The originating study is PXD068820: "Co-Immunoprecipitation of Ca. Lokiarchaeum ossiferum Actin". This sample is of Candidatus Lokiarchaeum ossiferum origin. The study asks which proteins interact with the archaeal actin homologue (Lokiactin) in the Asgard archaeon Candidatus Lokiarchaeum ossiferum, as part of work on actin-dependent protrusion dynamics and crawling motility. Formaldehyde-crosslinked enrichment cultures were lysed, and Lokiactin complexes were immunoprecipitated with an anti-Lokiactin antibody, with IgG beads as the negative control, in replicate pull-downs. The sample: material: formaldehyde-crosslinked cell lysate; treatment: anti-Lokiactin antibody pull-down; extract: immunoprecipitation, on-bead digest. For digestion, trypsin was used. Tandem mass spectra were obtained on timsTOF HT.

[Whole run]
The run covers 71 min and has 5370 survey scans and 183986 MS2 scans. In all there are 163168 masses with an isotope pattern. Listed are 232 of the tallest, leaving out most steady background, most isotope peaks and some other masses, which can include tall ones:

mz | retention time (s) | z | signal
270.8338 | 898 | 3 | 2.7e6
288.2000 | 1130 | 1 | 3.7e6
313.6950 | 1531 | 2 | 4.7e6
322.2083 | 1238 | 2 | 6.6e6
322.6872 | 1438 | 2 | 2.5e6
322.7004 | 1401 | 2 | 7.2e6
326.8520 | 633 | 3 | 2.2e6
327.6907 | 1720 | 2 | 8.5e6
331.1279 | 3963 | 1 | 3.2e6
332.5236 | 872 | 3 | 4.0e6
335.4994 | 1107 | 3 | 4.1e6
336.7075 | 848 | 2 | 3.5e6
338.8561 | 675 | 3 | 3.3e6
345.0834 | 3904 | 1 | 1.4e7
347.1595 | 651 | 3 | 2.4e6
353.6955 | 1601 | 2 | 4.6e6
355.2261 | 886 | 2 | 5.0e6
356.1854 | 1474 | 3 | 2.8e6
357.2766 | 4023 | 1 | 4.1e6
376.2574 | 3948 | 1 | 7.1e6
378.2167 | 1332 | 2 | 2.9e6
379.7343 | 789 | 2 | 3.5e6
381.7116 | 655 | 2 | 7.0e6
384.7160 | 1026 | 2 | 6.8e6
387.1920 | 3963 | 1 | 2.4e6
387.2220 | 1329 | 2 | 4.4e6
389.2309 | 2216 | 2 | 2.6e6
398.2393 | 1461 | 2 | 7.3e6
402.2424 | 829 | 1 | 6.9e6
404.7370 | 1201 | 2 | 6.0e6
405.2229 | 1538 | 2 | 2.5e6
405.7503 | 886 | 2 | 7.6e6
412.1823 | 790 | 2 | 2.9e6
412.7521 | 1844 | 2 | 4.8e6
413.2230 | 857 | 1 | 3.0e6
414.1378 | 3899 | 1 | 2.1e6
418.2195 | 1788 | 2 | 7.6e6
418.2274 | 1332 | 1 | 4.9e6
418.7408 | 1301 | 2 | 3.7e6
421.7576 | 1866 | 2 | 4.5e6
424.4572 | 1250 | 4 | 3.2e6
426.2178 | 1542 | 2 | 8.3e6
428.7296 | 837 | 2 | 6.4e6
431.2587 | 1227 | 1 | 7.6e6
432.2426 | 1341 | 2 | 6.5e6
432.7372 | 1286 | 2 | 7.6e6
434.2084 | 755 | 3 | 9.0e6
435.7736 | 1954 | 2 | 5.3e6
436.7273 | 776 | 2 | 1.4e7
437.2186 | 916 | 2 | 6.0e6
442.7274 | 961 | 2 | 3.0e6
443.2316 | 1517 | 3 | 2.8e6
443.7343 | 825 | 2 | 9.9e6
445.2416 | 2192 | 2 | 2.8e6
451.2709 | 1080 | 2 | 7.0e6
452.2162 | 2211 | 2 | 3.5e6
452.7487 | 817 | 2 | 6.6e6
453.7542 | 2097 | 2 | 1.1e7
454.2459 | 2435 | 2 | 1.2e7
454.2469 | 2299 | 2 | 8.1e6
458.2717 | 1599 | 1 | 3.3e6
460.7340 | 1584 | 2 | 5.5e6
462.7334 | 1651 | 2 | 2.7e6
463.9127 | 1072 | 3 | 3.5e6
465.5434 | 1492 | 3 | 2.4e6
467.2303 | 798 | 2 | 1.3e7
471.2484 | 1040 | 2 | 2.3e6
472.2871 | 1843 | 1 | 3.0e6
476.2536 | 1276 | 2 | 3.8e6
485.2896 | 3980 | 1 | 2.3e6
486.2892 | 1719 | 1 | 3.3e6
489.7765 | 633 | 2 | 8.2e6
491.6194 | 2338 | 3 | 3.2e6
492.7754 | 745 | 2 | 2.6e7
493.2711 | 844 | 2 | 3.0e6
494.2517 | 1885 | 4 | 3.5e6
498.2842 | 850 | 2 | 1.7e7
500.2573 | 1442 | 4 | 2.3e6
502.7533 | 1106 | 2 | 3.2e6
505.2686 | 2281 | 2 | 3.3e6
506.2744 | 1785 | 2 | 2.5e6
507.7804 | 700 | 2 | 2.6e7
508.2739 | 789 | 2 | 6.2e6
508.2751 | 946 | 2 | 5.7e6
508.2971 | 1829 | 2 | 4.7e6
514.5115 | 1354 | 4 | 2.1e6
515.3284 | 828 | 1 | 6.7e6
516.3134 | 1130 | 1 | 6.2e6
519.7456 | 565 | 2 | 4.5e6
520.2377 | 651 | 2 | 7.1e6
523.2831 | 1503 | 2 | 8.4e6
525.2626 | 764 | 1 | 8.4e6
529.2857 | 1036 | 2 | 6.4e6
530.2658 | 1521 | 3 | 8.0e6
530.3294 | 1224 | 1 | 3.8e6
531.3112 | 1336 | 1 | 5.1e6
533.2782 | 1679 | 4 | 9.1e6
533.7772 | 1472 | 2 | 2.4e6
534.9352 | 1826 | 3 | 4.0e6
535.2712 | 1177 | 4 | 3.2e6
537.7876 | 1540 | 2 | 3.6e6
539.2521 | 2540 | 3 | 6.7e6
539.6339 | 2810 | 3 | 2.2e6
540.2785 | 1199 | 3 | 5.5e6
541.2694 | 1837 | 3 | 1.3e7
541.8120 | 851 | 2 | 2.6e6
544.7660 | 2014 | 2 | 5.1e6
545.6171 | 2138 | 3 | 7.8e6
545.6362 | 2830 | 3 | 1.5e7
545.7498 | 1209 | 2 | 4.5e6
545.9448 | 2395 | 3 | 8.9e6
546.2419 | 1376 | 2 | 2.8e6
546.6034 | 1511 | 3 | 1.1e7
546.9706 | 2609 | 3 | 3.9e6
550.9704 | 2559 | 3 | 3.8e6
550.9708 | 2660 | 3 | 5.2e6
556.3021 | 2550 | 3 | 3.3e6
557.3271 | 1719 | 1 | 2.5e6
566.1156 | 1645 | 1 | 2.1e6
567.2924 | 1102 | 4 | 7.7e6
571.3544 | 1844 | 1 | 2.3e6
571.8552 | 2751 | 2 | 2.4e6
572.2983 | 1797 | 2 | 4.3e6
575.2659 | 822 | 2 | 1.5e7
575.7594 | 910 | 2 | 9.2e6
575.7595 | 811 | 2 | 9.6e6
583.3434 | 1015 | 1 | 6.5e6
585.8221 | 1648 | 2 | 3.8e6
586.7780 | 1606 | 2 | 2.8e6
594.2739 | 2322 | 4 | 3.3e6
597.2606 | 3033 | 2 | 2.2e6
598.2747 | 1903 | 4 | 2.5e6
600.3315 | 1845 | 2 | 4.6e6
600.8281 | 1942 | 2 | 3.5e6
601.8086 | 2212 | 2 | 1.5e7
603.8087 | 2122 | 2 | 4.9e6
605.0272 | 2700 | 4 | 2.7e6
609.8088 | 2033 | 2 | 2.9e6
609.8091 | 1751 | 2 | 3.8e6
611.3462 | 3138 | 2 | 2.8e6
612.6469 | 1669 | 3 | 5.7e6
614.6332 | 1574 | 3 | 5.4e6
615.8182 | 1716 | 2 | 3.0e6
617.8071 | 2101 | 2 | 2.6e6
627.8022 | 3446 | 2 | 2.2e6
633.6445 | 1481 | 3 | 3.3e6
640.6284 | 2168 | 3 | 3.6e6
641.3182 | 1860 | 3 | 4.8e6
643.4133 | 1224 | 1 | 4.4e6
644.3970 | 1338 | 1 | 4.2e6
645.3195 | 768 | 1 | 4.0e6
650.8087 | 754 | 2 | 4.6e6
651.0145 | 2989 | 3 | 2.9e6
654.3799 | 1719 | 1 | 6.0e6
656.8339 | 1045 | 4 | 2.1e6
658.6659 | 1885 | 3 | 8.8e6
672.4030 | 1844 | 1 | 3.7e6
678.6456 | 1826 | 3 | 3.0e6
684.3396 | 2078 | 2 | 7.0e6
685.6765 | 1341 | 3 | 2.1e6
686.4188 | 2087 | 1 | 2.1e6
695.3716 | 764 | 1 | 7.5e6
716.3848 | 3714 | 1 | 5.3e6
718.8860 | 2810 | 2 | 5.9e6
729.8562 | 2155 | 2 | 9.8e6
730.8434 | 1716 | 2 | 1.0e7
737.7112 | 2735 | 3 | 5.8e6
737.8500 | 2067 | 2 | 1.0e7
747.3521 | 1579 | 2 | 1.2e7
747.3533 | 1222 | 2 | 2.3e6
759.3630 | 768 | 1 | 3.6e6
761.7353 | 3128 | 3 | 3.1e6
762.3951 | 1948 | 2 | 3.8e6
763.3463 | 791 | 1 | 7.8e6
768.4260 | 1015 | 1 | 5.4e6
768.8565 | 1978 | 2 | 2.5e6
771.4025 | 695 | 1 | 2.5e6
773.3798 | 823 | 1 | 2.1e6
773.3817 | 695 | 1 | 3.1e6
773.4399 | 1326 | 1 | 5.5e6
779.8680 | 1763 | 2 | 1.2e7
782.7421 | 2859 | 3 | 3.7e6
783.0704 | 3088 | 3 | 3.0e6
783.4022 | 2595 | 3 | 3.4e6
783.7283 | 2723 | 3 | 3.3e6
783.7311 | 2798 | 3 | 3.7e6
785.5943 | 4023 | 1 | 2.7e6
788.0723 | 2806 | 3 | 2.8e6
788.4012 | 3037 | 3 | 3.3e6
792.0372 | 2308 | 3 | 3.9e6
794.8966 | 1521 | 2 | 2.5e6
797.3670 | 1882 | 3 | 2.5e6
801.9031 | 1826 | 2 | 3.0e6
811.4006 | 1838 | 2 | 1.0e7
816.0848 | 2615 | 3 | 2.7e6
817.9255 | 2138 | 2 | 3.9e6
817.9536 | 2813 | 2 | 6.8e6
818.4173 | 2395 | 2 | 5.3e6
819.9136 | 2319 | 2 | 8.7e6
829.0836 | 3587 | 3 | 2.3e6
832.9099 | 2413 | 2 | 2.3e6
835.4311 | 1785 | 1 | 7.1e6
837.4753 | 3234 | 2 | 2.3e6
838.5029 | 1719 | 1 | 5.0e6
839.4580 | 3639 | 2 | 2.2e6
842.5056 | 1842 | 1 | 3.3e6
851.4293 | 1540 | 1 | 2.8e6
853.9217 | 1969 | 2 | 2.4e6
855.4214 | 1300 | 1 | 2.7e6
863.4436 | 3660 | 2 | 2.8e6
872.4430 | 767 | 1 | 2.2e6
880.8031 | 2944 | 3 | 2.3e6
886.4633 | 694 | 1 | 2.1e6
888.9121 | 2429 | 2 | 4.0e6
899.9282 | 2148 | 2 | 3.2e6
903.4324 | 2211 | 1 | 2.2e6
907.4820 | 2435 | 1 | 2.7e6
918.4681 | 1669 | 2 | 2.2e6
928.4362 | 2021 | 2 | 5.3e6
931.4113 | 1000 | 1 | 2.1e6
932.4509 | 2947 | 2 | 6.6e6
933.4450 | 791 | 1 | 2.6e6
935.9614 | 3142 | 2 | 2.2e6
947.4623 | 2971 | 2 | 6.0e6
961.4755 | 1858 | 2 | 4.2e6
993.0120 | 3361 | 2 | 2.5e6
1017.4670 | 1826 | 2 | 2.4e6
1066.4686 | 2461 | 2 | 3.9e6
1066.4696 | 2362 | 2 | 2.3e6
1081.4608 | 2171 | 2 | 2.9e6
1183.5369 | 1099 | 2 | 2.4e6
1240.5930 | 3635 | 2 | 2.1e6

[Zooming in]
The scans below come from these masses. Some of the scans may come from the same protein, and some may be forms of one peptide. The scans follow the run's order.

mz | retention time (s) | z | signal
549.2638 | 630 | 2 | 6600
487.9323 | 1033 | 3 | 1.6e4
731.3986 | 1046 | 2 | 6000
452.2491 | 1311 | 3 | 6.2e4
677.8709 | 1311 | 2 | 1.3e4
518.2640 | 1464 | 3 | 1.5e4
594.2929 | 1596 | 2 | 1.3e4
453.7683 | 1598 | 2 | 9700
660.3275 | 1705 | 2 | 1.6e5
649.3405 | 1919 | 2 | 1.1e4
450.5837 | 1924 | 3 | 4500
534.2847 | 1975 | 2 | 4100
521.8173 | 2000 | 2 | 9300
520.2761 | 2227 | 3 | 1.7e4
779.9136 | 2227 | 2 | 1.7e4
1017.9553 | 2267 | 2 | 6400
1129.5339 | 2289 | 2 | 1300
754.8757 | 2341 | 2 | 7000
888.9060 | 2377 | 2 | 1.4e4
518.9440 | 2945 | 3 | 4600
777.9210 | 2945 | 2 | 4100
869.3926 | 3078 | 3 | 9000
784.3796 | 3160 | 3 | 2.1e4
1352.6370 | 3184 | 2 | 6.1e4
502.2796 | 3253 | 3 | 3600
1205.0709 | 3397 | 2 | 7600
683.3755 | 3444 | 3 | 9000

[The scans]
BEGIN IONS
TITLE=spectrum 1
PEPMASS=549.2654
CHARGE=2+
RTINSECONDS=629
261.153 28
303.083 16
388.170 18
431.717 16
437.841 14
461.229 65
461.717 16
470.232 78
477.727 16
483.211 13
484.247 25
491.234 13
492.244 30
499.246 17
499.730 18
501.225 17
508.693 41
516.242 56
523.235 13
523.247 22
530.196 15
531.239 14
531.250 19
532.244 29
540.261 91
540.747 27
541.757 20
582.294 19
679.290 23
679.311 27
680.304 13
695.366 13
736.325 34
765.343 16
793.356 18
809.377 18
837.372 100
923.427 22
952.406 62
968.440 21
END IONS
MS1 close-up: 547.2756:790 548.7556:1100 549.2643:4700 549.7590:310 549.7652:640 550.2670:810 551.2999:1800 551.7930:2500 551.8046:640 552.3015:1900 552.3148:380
Suggested sequence: TREEYGTNK
Confidence: strong, 95%
Source protein: 2-succinylbenzoate--CoA ligase (NEF87_004472, A0ABY6I0S6)
Labelled peaks:
261.153 y2
516.242 b4
540.261 prec-H2O^2
540.747 prec-NH3^2
582.294 y5
679.311 b5
736.325 b6
809.377 a7
837.372 b7

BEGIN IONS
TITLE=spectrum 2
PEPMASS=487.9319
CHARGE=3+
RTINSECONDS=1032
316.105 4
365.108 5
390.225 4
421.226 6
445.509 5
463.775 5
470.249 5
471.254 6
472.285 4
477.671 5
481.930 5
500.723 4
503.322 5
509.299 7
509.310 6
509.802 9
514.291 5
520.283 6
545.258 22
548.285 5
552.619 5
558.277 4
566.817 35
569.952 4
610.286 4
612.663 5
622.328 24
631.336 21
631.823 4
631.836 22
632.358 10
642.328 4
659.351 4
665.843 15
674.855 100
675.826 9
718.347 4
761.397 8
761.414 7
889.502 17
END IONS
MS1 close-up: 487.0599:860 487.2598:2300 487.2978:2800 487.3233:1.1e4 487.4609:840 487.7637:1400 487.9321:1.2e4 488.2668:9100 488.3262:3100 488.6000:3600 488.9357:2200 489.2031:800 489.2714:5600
Suggested sequence: LSEDKKEEATALK
Confidence: very strong, 99%
Source protein: BAR domain-containing protein (NEF87_001895, A0ABY6HQ20)
Labelled peaks:
421.226 y11^3
481.930 prec-H2O^3
503.322 y5
509.299 y9^2
566.817 y10^2
622.328 y11-H2O^2
631.336 y11^2
631.836 y11^2 13C
632.358 y6
665.843 y12-H2O^2
674.855 y12^2
761.397 y7
889.502 y8

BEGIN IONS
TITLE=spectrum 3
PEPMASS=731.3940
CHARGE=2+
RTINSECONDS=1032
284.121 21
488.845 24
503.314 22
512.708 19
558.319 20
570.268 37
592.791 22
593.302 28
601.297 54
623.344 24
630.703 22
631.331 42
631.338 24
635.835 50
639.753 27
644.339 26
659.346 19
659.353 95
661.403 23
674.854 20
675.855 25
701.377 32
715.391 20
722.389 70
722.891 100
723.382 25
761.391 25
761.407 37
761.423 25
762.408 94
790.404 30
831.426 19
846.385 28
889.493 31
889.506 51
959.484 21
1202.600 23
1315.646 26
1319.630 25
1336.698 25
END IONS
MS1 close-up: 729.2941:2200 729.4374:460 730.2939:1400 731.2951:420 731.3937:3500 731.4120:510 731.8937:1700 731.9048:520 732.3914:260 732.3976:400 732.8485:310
The same neutral mass as scan 2, in a different charge state and at about the same time. Recurring here: scan 2's y5, y7, y8, y11^2 and y12^2.
Suggested sequence: LSEDKKEEATALK
Confidence: very strong, 99%
Source protein: BAR domain-containing protein (NEF87_001895, A0ABY6HQ20)
Labelled peaks:
503.314 y5
592.791 b11-H2O^2
631.338 y11^2
674.854 y12^2
701.377 b6
722.389 prec-H2O^2
722.891 prec-NH3^2
761.407 y7
889.493 y8
959.484 b8
1202.600 b11

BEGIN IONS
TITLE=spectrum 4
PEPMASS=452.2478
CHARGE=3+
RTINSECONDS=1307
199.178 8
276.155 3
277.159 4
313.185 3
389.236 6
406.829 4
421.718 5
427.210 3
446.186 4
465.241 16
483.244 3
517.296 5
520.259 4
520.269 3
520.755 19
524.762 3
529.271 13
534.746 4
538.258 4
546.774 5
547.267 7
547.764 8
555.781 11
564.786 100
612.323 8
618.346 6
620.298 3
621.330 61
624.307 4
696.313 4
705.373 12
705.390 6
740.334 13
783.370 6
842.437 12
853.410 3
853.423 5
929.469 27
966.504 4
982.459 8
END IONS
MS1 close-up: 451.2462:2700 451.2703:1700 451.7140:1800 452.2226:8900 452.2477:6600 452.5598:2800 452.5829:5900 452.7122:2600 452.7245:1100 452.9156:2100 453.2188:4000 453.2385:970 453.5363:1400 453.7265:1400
Suggested sequence: LLAQSHSTQLEK
Confidence: very strong, 99%
Source protein: Large ribosomal subunit protein uL18 (rpl18, A0ABY6HXU5)
Labelled peaks:
199.178 a2
276.155 y2
313.185 int LAQ
389.236 y3
421.718 y7^2
465.241 y8^2
517.296 y4
520.259 y9-H2O^2
520.755 y9-NH3^2
529.271 y9^2
555.781 y10-H2O^2
564.786 y10^2
612.323 y11-H2O^2
618.346 y5
621.330 y11^2
705.373 y6
842.437 y7
929.469 y8
966.504 b9

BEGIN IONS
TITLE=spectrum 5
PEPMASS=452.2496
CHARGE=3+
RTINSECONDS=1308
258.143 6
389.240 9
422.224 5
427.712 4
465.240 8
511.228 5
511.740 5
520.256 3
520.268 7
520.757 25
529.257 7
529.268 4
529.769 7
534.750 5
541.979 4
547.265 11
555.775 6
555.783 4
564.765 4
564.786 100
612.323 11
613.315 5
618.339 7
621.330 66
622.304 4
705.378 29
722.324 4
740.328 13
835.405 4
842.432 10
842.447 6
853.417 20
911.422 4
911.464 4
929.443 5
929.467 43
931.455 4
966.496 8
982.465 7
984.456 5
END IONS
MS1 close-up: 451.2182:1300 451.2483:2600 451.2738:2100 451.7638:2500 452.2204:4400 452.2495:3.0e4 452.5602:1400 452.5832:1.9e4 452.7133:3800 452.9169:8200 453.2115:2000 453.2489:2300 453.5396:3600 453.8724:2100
Same precursor as scan 4 and at about the same time. Recurring here: scan 4's y5, y6, y7, y8, y8^2, y9^2, y10^2 and y11^2.
Suggested sequence: LLAQSHSTQLEK
Confidence: very strong, 99%
Source protein: Large ribosomal subunit protein uL18 (rpl18, A0ABY6HXU5)
Labelled peaks:
258.143 y2-H2O
389.240 y3
465.240 y8^2
520.256 y9-H2O^2
520.757 y9-NH3^2
529.268 y9^2
555.783 y10-H2O^2
564.786 y10^2
612.323 y11-H2O^2
618.339 y5
621.330 y11^2
705.378 y6
842.432 y7
911.464 y8-H2O
929.467 y8
966.496 b9

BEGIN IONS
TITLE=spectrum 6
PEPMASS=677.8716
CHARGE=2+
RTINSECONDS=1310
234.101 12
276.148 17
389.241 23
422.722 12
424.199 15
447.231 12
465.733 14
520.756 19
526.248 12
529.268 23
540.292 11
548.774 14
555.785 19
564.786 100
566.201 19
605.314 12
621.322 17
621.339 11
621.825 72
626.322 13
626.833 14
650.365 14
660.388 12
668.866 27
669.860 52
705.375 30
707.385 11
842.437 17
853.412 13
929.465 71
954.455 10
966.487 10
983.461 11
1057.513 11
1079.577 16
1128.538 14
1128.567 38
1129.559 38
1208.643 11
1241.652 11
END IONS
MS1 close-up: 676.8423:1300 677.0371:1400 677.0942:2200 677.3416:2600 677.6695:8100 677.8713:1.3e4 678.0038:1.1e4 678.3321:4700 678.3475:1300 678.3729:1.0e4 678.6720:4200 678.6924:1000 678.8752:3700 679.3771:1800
Same neutral mass as scan 5, at another charge and at about the same time. Recurring here: scan 5's b9, y3, y6, y7, y8, y9^2, y10^2 and y11^2.
Suggested sequence: LLAQSHSTQLEK
Confidence: very strong, 99%
Source protein: Large ribosomal subunit protein uL18 (rpl18, A0ABY6HXU5)
Labelled peaks:
389.241 y3
520.756 y9-NH3^2
529.268 y9^2
540.292 b10^2
555.785 y10-H2O^2
564.786 y10^2
621.322 y11^2
650.365 b6
668.866 prec-H2O^2
705.375 y6
842.437 y7
929.465 y8
966.487 b9
1057.513 y9
1079.577 b10
1128.567 y10
1208.643 b11
1241.652 y11

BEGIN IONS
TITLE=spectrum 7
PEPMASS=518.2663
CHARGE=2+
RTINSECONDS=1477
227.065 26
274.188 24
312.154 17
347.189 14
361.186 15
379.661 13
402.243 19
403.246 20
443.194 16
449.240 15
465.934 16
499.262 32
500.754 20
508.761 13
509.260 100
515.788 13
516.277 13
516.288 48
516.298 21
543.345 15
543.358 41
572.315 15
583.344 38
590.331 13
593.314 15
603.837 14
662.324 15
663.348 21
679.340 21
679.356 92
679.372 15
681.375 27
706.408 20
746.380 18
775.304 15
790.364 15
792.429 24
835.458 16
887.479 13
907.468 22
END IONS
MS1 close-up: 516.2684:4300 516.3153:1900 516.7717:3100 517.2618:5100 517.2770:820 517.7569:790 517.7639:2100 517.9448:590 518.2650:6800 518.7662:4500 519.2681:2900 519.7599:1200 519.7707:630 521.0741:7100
Suggested sequence: QDIYNQVR
Confidence: very strong, 99%
Source protein: 2-succinylbenzoate--CoA ligase (NEF87_004472, A0ABY6I0S6)
Labelled peaks:
227.065 b2-NH3
274.188 y2
402.243 y3
499.262 y4-NH3
509.260 prec-H2O^2
516.288 y4
662.324 y5-NH3
679.356 y5
792.429 y6
907.468 y7

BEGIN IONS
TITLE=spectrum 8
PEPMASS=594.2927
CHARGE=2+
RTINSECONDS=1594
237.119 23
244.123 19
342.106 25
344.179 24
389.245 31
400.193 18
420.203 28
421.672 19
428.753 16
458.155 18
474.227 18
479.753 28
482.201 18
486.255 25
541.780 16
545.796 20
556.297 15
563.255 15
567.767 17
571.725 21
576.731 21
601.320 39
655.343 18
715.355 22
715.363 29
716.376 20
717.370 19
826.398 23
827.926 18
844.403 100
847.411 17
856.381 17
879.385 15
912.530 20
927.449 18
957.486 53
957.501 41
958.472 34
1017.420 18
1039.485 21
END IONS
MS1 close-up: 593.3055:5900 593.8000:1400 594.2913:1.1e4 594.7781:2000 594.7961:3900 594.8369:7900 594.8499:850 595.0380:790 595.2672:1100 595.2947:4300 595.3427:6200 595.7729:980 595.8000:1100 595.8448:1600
Suggested sequence: TEIENPDLEK
Confidence: very strong, 99%
Source protein: Chaperone protein HtpG (NEF87_004719, A0ABY6I159)
Labelled peaks:
344.179 b3
389.245 y3
486.255 y4-H2O
601.320 y5
715.363 y6
826.398 y7-H2O
844.403 y7
957.486 y8

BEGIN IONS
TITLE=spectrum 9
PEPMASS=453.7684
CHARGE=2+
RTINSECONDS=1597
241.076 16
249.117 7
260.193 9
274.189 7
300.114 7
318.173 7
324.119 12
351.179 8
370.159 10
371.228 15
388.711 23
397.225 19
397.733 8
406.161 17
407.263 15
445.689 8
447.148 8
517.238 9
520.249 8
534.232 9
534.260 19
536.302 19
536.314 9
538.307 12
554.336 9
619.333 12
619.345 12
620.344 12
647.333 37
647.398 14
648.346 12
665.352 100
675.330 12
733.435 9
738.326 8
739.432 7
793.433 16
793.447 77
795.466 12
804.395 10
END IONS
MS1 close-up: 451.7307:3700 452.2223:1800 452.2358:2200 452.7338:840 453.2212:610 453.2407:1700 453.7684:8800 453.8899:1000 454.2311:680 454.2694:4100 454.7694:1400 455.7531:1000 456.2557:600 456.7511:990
Suggested sequence: IKEEFLK
Confidence: very strong, 98%
Source protein: Uncharacterized protein (NEF87_004597, A0ABY6HZK1)
Labelled peaks:
260.193 y2
371.228 b3
388.711 y6-NH3^2
397.225 y6^2
406.161 int EEF
407.263 y3
536.302 y4
619.345 a5
647.333 b5
665.352 y5
793.447 y6

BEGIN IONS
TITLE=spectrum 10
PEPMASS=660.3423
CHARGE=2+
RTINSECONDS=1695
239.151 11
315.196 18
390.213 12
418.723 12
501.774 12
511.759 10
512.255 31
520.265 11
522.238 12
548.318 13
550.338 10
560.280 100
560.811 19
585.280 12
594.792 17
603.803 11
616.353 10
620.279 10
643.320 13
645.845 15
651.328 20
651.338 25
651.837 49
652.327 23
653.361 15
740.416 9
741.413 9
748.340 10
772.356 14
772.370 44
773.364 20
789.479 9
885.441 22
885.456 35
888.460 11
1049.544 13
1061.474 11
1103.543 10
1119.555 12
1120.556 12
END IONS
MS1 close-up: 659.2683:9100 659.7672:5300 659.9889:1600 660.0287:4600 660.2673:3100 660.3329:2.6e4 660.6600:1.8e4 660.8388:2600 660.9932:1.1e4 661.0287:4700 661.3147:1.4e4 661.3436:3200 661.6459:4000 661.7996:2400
Suggested sequence: LSPHLGYYNQK
Confidence: very strong, 99%
Source protein: Chaperone protein HtpG (NEF87_004719, A0ABY6I159)
Labelled peaks:
511.759 y8^2
548.318 b5
560.280 y9^2
594.792 y10-H2O^2
603.803 y10^2
651.338 prec-H2O^2
651.837 prec-NH3^2
772.356 y6
885.441 y7
1119.555 y9
1120.556 y9 13C

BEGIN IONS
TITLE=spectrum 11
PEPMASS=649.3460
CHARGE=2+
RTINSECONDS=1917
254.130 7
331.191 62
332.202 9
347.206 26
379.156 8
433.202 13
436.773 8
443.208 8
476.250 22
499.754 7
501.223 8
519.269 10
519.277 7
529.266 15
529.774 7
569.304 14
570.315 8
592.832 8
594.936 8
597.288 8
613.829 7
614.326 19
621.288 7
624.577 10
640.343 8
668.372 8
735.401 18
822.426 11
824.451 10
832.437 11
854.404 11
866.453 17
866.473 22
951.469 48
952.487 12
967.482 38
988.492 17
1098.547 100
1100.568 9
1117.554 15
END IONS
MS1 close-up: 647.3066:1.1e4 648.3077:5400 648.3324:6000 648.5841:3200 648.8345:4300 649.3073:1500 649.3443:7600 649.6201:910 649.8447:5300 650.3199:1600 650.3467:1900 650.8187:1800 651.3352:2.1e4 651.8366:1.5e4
Suggested sequence: AKFESSGFIPSK
Confidence: very strong, 99%
Source protein: Uncharacterized protein (NEF87_004597, A0ABY6HZK1)
Labelled peaks:
331.191 y3
347.206 b3
379.156 int SSGF
476.250 b4
613.829 y11^2
640.343 prec-H2O^2
735.401 y7
822.426 y8
854.404 b8
951.469 y9
967.482 b9
1098.547 y10

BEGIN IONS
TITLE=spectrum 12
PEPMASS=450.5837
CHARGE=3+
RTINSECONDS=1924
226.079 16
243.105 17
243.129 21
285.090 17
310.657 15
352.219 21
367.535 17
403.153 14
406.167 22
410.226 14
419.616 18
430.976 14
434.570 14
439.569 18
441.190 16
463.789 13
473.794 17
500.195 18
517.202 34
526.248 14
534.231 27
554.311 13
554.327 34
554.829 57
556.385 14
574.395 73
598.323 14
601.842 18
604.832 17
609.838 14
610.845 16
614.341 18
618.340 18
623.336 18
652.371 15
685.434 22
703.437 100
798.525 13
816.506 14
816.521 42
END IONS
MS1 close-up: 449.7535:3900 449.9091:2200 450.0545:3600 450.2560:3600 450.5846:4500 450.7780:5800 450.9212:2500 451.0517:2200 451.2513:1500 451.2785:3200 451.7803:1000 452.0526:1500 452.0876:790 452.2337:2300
Suggested sequence: NQYQIESVIKK
Confidence: very strong, 99%
Source protein: Chaperone protein HtpG (NEF87_004719, A0ABY6I159)
Labelled peaks:
226.079 b2-NH3
243.105 b2
352.219 y6^2
406.167 b3
463.789 y8-H2O^2
517.202 b4-NH3
534.231 b4
554.327 y9^2
556.385 y5-H2O
574.395 y5
609.838 y10-NH3^2
685.434 y6-H2O
703.437 y6
816.521 y7

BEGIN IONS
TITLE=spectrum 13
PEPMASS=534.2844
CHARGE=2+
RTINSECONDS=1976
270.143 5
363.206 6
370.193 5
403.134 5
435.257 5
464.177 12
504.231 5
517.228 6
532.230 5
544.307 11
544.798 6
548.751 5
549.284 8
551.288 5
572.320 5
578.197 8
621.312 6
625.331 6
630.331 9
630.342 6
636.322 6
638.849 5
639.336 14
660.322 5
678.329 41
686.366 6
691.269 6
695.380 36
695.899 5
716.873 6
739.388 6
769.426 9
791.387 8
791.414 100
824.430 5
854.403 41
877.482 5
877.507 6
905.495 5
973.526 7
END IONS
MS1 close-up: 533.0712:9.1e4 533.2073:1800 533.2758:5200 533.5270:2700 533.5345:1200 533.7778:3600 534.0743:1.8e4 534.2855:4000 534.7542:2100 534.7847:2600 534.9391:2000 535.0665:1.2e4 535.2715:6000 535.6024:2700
Suggested sequence: YIIEDSSIK
Confidence: moderate, 80%
Source protein: 2-succinylbenzoate--CoA ligase (NEF87_004472, A0ABY6I0S6), if the peptide is right
Labelled peaks:
549.284 y5
660.322 y6-H2O
678.329 y6
791.414 y7

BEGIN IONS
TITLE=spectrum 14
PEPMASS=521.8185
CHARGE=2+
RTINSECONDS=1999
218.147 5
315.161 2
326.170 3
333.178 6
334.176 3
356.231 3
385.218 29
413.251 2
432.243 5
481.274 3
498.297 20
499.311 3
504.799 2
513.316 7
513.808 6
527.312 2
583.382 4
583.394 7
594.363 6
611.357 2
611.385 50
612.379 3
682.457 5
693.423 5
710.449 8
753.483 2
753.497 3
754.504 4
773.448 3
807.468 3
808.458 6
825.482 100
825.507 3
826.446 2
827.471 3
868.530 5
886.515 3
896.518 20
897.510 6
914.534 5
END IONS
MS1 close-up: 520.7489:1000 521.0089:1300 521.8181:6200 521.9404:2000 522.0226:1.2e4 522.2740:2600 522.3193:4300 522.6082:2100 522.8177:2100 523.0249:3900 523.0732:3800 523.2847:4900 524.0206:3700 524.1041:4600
Suggested sequence: RIDIIVDAK
Confidence: very strong, 99%
Source protein: Chaperone protein HtpG (NEF87_004719, A0ABY6I159)
Labelled peaks:
218.147 y2
315.161 y3-H2O
333.178 y3
385.218 b3
413.251 b7^2
432.243 y4
481.274 b4-NH3
498.297 b4
527.312 y5-H2O
583.394 a5
594.363 b5-NH3
611.385 b5
682.457 a6
693.423 b6-NH3
710.449 b6
773.448 y7
807.468 b7-H2O
808.458 b7-NH3
825.482 b7
868.530 y8-H2O
886.515 y8
896.518 b8

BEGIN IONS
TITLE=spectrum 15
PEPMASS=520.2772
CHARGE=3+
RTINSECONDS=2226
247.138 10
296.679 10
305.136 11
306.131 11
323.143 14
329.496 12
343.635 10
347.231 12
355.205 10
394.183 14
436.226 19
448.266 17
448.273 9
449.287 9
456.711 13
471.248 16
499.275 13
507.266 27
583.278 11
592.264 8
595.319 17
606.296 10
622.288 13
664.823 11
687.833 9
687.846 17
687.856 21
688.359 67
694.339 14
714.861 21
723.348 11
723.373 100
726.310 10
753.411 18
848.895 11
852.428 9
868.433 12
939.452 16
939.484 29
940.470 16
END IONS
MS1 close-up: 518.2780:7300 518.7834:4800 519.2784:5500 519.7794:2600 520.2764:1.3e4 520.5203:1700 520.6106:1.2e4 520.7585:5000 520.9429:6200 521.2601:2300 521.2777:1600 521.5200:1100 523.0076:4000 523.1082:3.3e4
Suggested sequence: IAGQHIADYAATLSK
Confidence: very strong, 99%
Source protein: Large ribosomal subunit protein uL18 (rpl18, A0ABY6HXU5)
Labelled peaks:
347.231 y3
394.183 int AGQH
448.273 y4
507.266 b5
595.319 y11^2
687.856 y13^2
714.861 y14-NH3^2
723.373 y14^2
753.411 y7
868.433 y8
939.484 y9

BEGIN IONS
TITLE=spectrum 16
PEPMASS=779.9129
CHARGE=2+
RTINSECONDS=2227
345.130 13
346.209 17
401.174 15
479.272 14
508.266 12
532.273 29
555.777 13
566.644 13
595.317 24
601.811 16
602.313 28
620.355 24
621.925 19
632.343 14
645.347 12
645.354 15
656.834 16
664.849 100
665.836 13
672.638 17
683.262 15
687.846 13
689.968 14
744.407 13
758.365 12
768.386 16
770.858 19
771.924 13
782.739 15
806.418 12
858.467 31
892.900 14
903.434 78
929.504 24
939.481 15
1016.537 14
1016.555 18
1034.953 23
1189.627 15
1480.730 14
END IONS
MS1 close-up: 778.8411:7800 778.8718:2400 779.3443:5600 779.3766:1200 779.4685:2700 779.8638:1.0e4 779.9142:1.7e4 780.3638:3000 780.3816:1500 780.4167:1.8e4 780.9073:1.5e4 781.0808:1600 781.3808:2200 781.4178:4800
Suggested sequence: IAGQHIADYAATLSK
Confidence: strong, 90%
Source protein: Large ribosomal subunit protein uL18 (rpl18, A0ABY6HXU5)
Labelled peaks:
595.317 y11^2
620.355 b6
806.418 b8
939.481 y9
1189.627 y11
Probably mixed in: DDPSQSANVLGEAQK, charge 2, m/z 779.87; its peaks: y3 346.209, y5 532.273, y6 645.354, y8 858.467, y9 929.504, y10 1016.537

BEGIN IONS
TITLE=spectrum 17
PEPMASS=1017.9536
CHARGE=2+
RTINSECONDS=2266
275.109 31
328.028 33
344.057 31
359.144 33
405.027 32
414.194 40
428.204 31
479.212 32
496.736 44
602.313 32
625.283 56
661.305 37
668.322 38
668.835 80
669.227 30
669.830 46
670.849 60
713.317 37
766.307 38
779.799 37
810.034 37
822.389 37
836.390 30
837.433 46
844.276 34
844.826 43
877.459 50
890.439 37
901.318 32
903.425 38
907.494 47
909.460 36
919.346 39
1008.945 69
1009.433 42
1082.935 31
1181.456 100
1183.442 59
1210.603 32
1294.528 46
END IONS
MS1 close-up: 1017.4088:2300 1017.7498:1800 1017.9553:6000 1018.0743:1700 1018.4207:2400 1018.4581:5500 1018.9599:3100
Suggested sequence: QVLDADVIDDQDTDDETK
Confidence: weak, 60%
Source protein: Chaperone protein HtpG (NEF87_004719, A0ABY6I159), if the peptide is right
Labelled peaks:
625.283 b6-NH3
837.433 b8-NH3
1008.945 prec-H2O^2
1009.433 prec-NH3^2
1181.456 y10
1294.528 y11

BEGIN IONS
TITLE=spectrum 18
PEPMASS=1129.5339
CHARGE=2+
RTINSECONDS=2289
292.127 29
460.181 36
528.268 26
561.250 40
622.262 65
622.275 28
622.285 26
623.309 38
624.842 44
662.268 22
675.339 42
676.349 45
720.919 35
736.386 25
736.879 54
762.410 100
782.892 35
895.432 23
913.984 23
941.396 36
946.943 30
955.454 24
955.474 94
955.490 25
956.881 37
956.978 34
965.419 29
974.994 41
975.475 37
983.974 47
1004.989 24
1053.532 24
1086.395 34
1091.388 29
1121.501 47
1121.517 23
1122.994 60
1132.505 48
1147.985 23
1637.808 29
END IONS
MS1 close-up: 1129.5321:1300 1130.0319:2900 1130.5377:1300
Suggested sequence: YQQMAGGQTQDIYVGNDTIR
Confidence: weak, 60%
Source protein: Actin-related protein (NEF87_000996, A0ABY6HMH5), if the peptide is right
Labelled peaks:
292.127 b2
622.262 b5
662.268 b6-NH3
675.339 y6
965.419 b9
983.974 y18^2

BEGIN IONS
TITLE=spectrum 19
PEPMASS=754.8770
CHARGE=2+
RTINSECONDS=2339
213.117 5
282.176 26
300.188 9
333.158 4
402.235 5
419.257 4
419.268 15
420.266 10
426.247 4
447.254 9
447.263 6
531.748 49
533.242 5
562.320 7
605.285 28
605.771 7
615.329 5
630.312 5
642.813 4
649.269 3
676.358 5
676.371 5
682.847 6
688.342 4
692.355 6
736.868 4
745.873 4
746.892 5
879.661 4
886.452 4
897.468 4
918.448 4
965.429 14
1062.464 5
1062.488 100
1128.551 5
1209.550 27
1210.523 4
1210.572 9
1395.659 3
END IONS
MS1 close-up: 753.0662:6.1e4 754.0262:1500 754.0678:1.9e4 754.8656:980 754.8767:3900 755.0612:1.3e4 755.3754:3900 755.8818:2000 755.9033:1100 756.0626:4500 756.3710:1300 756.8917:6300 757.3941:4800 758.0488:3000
Suggested sequence: ISVFPC[Carbamidomethyl]ENSSIQK
Confidence: very strong, 99%
Source protein: Uncharacterized protein (NEF87_004597, A0ABY6HZK1)
Labelled peaks:
282.176 b3-H2O
300.188 b3
419.268 a4
447.263 b4
531.748 y9^2
562.320 y5
605.285 y10^2
676.358 y6
745.873 prec-H2O^2
965.429 y8
1062.488 y9
1209.550 y10
1395.659 y12

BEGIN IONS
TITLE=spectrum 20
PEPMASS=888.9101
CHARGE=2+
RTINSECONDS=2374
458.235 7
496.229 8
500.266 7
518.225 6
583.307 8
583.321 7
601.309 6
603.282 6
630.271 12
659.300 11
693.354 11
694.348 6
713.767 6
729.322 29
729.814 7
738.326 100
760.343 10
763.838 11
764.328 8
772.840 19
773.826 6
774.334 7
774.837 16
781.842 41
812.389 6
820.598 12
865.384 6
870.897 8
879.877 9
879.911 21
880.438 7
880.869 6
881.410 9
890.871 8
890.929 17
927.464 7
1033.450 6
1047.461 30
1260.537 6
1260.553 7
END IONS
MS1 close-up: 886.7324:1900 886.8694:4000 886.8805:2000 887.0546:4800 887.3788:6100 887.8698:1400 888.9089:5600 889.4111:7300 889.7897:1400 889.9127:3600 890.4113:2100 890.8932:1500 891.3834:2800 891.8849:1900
Suggested sequence: unknown

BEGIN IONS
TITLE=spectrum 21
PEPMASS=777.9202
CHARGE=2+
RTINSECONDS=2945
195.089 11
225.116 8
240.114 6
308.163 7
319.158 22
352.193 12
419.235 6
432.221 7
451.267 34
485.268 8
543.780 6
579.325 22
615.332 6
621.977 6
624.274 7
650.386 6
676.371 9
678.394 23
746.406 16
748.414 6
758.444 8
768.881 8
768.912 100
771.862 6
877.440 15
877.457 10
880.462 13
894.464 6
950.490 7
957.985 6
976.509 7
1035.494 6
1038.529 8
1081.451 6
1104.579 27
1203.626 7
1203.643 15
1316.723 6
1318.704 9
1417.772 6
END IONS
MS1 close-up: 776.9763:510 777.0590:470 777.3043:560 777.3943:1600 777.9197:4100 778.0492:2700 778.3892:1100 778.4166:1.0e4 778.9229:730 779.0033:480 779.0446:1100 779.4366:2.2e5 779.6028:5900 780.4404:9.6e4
Suggested sequence: HTIVQVMASAVVGDK
Confidence: very strong, 99%
Source protein: Large ribosomal subunit protein uL18 (rpl18, A0ABY6HXU5)
Labelled peaks:
319.158 y3
352.193 b3
432.221 b8-NH3^2
451.267 b4
543.780 y11-H2O^2
579.325 b5
678.394 b6
746.406 y8
768.912 prec-H2O^2
877.440 y9
880.462 b8
950.490 b9-NH3
976.509 y10
1038.529 b10
1104.579 y11
1203.643 y12
1316.723 y13
1417.772 y14

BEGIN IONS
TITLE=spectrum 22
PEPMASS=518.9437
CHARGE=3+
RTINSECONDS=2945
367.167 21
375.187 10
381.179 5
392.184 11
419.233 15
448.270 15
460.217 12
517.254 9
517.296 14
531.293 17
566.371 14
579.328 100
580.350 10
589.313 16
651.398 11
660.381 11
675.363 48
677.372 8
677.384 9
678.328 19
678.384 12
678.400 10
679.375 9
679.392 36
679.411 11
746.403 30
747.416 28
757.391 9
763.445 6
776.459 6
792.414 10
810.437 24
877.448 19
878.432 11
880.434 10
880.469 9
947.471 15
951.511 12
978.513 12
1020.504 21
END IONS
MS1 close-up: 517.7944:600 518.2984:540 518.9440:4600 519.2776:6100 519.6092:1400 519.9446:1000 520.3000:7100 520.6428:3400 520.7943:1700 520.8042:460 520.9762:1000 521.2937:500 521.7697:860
The same neutral mass as scan 21, at another charge and at about the same time. Recurring here: that scan's b5, b6, b8, y8 and y9.
Suggested sequence: HTIVQVMASAVVGDK
Confidence: strong, 90%
Source protein: Large ribosomal subunit protein uL18 (rpl18, A0ABY6HXU5)
Labelled peaks:
517.296 y5
579.328 b5
660.381 b6-H2O
675.363 y7
678.400 b6
746.403 y8
792.414 b7-NH3
877.448 y9
880.469 b8

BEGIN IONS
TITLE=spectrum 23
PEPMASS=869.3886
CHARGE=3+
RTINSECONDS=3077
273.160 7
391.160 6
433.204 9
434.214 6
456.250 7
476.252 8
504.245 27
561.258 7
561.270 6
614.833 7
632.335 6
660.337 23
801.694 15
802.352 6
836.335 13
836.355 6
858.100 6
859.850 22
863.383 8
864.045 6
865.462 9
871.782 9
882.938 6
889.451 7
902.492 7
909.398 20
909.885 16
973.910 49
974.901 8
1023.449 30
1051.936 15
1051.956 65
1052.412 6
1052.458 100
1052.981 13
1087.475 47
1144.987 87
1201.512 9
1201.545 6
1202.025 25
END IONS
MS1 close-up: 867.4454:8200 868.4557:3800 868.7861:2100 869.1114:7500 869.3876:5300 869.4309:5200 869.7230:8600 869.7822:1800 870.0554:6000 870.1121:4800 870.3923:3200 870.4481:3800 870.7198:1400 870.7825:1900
Suggested sequence: GFIDAGVEVPHGEEWFSENSEDR
Confidence: strong, 90%
Source protein: Large ribosomal subunit protein uL18 (rpl18, A0ABY6HXU5)
Labelled peaks:
433.204 b4
476.252 a5
504.245 b5
561.270 b6
660.337 b7
836.335 y7
859.850 y14^2
863.383 prec-H2O^3
909.398 y15^2
973.910 y16^2
1023.449 y17^2
1051.956 y18^2
1052.458 y18^2 13C
1087.475 y19^2
1144.987 y20^2
1201.545 y21^2

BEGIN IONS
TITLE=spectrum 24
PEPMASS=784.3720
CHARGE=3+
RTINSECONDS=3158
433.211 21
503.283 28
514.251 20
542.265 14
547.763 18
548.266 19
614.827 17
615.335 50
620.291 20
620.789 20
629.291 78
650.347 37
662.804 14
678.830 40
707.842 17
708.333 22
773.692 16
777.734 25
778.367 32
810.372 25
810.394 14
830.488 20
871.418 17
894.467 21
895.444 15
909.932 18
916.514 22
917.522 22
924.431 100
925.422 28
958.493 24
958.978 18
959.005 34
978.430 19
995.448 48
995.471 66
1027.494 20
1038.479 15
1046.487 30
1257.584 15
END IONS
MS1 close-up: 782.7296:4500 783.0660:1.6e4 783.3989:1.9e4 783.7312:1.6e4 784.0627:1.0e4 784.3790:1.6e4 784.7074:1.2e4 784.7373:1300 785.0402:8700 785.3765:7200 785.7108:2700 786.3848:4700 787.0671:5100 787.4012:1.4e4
Suggested sequence: MKPGEIDNAATEVANC[Carbamidomethyl]FDQLK
Confidence: strong, 90%
Source protein: BAR domain-containing protein (NEF87_001895, A0ABY6HQ20)
Labelled peaks:
503.283 y4
514.251 b10^2
547.763 y9^2
548.266 y9^2 13C
620.291 b12-H2O^2
620.789 b12-NH3^2
629.291 b12^2
650.347 y5
662.804 y11^2
678.830 b13^2
778.367 prec-H2O^3
810.372 y6
924.431 y7
978.430 y8-NH3
995.471 y8
1027.494 b10
1046.487 y19^2
1257.584 b12

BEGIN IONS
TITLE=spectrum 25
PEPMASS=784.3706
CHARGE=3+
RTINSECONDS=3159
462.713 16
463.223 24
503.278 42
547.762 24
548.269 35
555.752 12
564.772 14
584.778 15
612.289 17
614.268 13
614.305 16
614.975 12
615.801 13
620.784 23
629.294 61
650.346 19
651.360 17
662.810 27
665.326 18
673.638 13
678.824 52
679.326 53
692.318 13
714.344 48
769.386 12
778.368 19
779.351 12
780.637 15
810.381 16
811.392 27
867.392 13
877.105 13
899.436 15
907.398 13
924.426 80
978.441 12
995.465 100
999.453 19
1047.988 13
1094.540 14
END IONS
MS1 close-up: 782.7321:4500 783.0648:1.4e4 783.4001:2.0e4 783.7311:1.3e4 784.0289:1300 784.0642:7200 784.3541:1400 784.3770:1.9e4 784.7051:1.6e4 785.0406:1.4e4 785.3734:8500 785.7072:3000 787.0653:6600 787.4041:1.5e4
Same precursor as scan 24 and at about the same time. The peaks in common include that scan's b13^2, y4, y5, y6, y7, y8, y9^2 and y11^2.
Suggested sequence: MKPGEIDNAATEVANC[Carbamidomethyl]FDQLK
Confidence: strong, 90%
Source protein: BAR domain-containing protein (NEF87_001895, A0ABY6HQ20)
Labelled peaks:
462.713 y7^2
503.278 y4
547.762 y9^2
564.772 b11^2
612.289 y10^2
620.784 b12-NH3^2
629.294 b12^2
650.346 y5
662.810 y11^2
678.824 b13^2
679.326 b13^2 13C
714.344 b14^2
778.368 prec-H2O^3
810.381 y6
867.392 b8-H2O
907.398 y7-NH3
924.426 y7
978.441 y8-NH3
995.465 y8
1094.540 y9

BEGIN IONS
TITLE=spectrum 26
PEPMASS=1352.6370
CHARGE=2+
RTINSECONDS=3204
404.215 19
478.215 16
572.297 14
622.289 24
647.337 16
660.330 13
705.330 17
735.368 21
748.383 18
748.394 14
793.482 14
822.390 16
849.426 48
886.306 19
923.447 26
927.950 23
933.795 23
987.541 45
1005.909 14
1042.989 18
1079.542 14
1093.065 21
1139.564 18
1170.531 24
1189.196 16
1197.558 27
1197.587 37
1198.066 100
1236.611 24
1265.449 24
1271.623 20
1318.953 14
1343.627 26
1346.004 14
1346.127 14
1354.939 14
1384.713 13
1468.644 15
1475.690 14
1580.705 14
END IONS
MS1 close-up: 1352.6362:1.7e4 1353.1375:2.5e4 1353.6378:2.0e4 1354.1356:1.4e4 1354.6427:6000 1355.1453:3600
Suggested sequence: YFPDVTVTW[Oxidation]EVDGTTQTTGIENSK
Confidence: very weak, 35%
Labelled peaks:
572.297 y5-H2O
622.289 b5
647.337 y6
705.330 b6-H2O
748.383 y7
822.390 b7
849.426 y8
923.447 b8
1197.558 y22^2
1236.611 y12
1343.627 prec-H2O^2
1468.644 b12

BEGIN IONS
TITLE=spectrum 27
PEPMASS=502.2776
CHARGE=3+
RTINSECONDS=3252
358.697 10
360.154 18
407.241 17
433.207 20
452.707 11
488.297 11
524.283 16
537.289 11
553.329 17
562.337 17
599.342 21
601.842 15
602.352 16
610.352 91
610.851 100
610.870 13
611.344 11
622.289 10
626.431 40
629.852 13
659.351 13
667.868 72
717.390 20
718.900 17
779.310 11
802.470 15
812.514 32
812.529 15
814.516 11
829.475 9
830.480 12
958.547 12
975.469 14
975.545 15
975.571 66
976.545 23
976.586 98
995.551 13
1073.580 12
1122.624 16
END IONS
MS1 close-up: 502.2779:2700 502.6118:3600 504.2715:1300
Suggested sequence: AVDPFYWRPLLK
Confidence: very strong, 99%
Source protein: Actin-related protein (NEF87_000996, A0ABY6HMH5)
Labelled peaks:
360.154 int DPF
488.297 y7^2
601.842 y9-NH3^2
610.352 y9^2
610.851 y9^2 13C
626.431 y5
659.351 y10-NH3^2
667.868 y10^2
717.390 y11^2
812.514 y6
958.547 y7-NH3
975.571 y7
1122.624 y8

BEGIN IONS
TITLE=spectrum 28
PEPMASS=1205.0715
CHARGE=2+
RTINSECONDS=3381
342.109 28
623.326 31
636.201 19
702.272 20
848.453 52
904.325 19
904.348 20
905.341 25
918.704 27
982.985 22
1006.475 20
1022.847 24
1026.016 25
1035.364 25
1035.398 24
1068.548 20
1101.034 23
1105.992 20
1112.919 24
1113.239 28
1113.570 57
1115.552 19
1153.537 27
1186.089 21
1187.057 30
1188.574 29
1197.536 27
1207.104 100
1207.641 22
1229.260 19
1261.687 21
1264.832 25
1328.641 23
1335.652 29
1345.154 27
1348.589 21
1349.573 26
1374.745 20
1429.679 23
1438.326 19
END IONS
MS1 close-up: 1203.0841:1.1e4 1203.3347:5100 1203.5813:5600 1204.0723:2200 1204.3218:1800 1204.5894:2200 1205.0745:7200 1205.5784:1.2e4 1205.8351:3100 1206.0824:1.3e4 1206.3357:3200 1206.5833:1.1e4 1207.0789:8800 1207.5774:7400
Suggested sequence: STGKPTLYNVSLIMSDTASTC[Carbamidomethyl]Y
Confidence: strong, 90%
Labelled peaks:
342.109 y2
702.272 y6
848.453 b8
904.325 y8
1026.016 b20-NH3^2
1035.364 y9
1105.992 b21-NH3^2
1261.687 b12
1348.589 y12
1374.745 b13

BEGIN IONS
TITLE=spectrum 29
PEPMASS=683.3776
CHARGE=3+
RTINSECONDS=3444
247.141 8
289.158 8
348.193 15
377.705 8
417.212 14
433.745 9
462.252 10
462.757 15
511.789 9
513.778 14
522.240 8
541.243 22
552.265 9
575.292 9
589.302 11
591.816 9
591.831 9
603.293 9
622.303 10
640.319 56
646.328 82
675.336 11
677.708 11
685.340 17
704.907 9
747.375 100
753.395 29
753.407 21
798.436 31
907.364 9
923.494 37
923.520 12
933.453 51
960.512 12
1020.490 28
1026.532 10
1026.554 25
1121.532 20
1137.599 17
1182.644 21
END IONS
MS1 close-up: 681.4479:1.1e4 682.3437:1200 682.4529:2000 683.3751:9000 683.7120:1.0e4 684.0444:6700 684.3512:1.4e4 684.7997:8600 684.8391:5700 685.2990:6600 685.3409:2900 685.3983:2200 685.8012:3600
Suggested sequence: KAGIEDAILDVGILVHDNR
Confidence: very strong, 99%
Source protein: Large ribosomal subunit protein uL18 (rpl18, A0ABY6HXU5)
Labelled peaks:
289.158 y2
433.745 y7^2
462.252 y8^2
511.789 y9^2
513.778 b10^2
541.243 y4
591.816 b12^2
622.303 y5-H2O
640.319 y5
677.708 prec-NH3^3
685.340 b7
704.907 b14^2
753.395 y6
798.436 b8
923.494 y8
960.512 y18^2
1026.554 b10
1137.599 y10
1182.644 b12
Probably mixed in: VFTSWTGGGAAASR, charge 2, m/z 684.34; its peaks: b2 247.141, b3 348.193, y7 589.302, y8 646.328, y9 747.375, y10 933.453, y11 1020.490, y12 1121.532

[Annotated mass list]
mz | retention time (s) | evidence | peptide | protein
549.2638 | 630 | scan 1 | TREEYGTNK | 2-succinylbenzoate--CoA ligase (A0ABY6I0S6)
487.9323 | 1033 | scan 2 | LSEDKKEEATALK | BAR domain-containing protein (A0ABY6HQ20)
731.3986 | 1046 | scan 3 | LSEDKKEEATALK | BAR domain-containing protein (A0ABY6HQ20)
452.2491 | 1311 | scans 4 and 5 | LLAQSHSTQLEK | rpl18
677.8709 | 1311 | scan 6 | LLAQSHSTQLEK | rpl18
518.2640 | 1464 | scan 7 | QDIYNQVR | 2-succinylbenzoate--CoA ligase (A0ABY6I0S6)
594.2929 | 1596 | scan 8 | TEIENPDLEK | Chaperone protein HtpG (A0ABY6I159)
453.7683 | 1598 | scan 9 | IKEEFLK | Uncharacterized protein (A0ABY6HZK1)
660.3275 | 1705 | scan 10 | LSPHLGYYNQK | Chaperone protein HtpG (A0ABY6I159)
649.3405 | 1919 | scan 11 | AKFESSGFIPSK | Uncharacterized protein (A0ABY6HZK1)
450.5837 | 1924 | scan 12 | NQYQIESVIKK | Chaperone protein HtpG (A0ABY6I159)
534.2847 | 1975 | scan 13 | YIIEDSSIK (uncertain) | 2-succinylbenzoate--CoA ligase (A0ABY6I0S6), if the peptide is right
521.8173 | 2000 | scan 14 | RIDIIVDAK | Chaperone protein HtpG (A0ABY6I159)
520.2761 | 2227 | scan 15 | IAGQHIADYAATLSK | rpl18
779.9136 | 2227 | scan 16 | IAGQHIADYAATLSK | rpl18
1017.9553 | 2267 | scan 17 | QVLDADVIDDQDTDDETK (uncertain) | Chaperone protein HtpG (A0ABY6I159), if the peptide is right
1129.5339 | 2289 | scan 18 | YQQMAGGQTQDIYVGNDTIR (uncertain) | Actin-related protein (A0ABY6HMH5), if the peptide is right
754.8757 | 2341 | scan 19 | ISVFPC[Carbamidomethyl]ENSSIQK | Uncharacterized protein (A0ABY6HZK1)
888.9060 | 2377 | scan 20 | unassigned | -
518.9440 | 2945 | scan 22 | HTIVQVMASAVVGDK | rpl18
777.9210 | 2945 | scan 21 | HTIVQVMASAVVGDK | rpl18
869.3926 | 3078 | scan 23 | GFIDAGVEVPHGEEWFSENSEDR | rpl18
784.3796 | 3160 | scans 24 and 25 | MKPGEIDNAATEVANC[Carbamidomethyl]FDQLK | BAR domain-containing protein (A0ABY6HQ20)
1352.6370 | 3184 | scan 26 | YFPDVTVTW[Oxidation]EVDGTTQTTGIENSK (only a guess) | -
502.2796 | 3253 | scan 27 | AVDPFYWRPLLK | Actin-related protein (A0ABY6HMH5)
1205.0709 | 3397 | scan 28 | STGKPTLYNVSLIMSDTASTC[Carbamidomethyl]Y | -
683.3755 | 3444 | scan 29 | KAGIEDAILDVGILVHDNR | rpl18

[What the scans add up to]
- Scans 1 and 7: 2 peptides of 2-succinylbenzoate--CoA ligase (NEF87_004472, A0ABY6I0S6). These scans cover residues 2-10 and 131-138 of its 608 residues. Scan 13 may belong here too.
- Scans 2, 3, 24 and 25: 2 peptides of BAR domain-containing protein (NEF87_001895, A0ABY6HQ20). These scans cover residues 42-54 and 142-162 of its 217 residues.
- Scans 4, 5, 6, 15, 16, 21, 22, 23 and 29: 5 peptides of Large ribosomal subunit protein uL18 (rpl18, A0ABY6HXU5). These scans cover residues 43-69, 96-114 and 121-158 of its 196 residues.
- Scans 8, 10, 12 and 14: 4 peptides of Chaperone protein HtpG (NEF87_004719, A0ABY6I159). These scans cover residues 54-72, 194-204 and 487-497 of its 751 residues. Scan 17 may belong here too.
- Scans 9, 11 and 19: 3 peptides of Uncharacterized protein (NEF87_004597, A0ABY6HZK1). These scans cover residues 18-29, 53-65 and 128-134 of its 150 residues.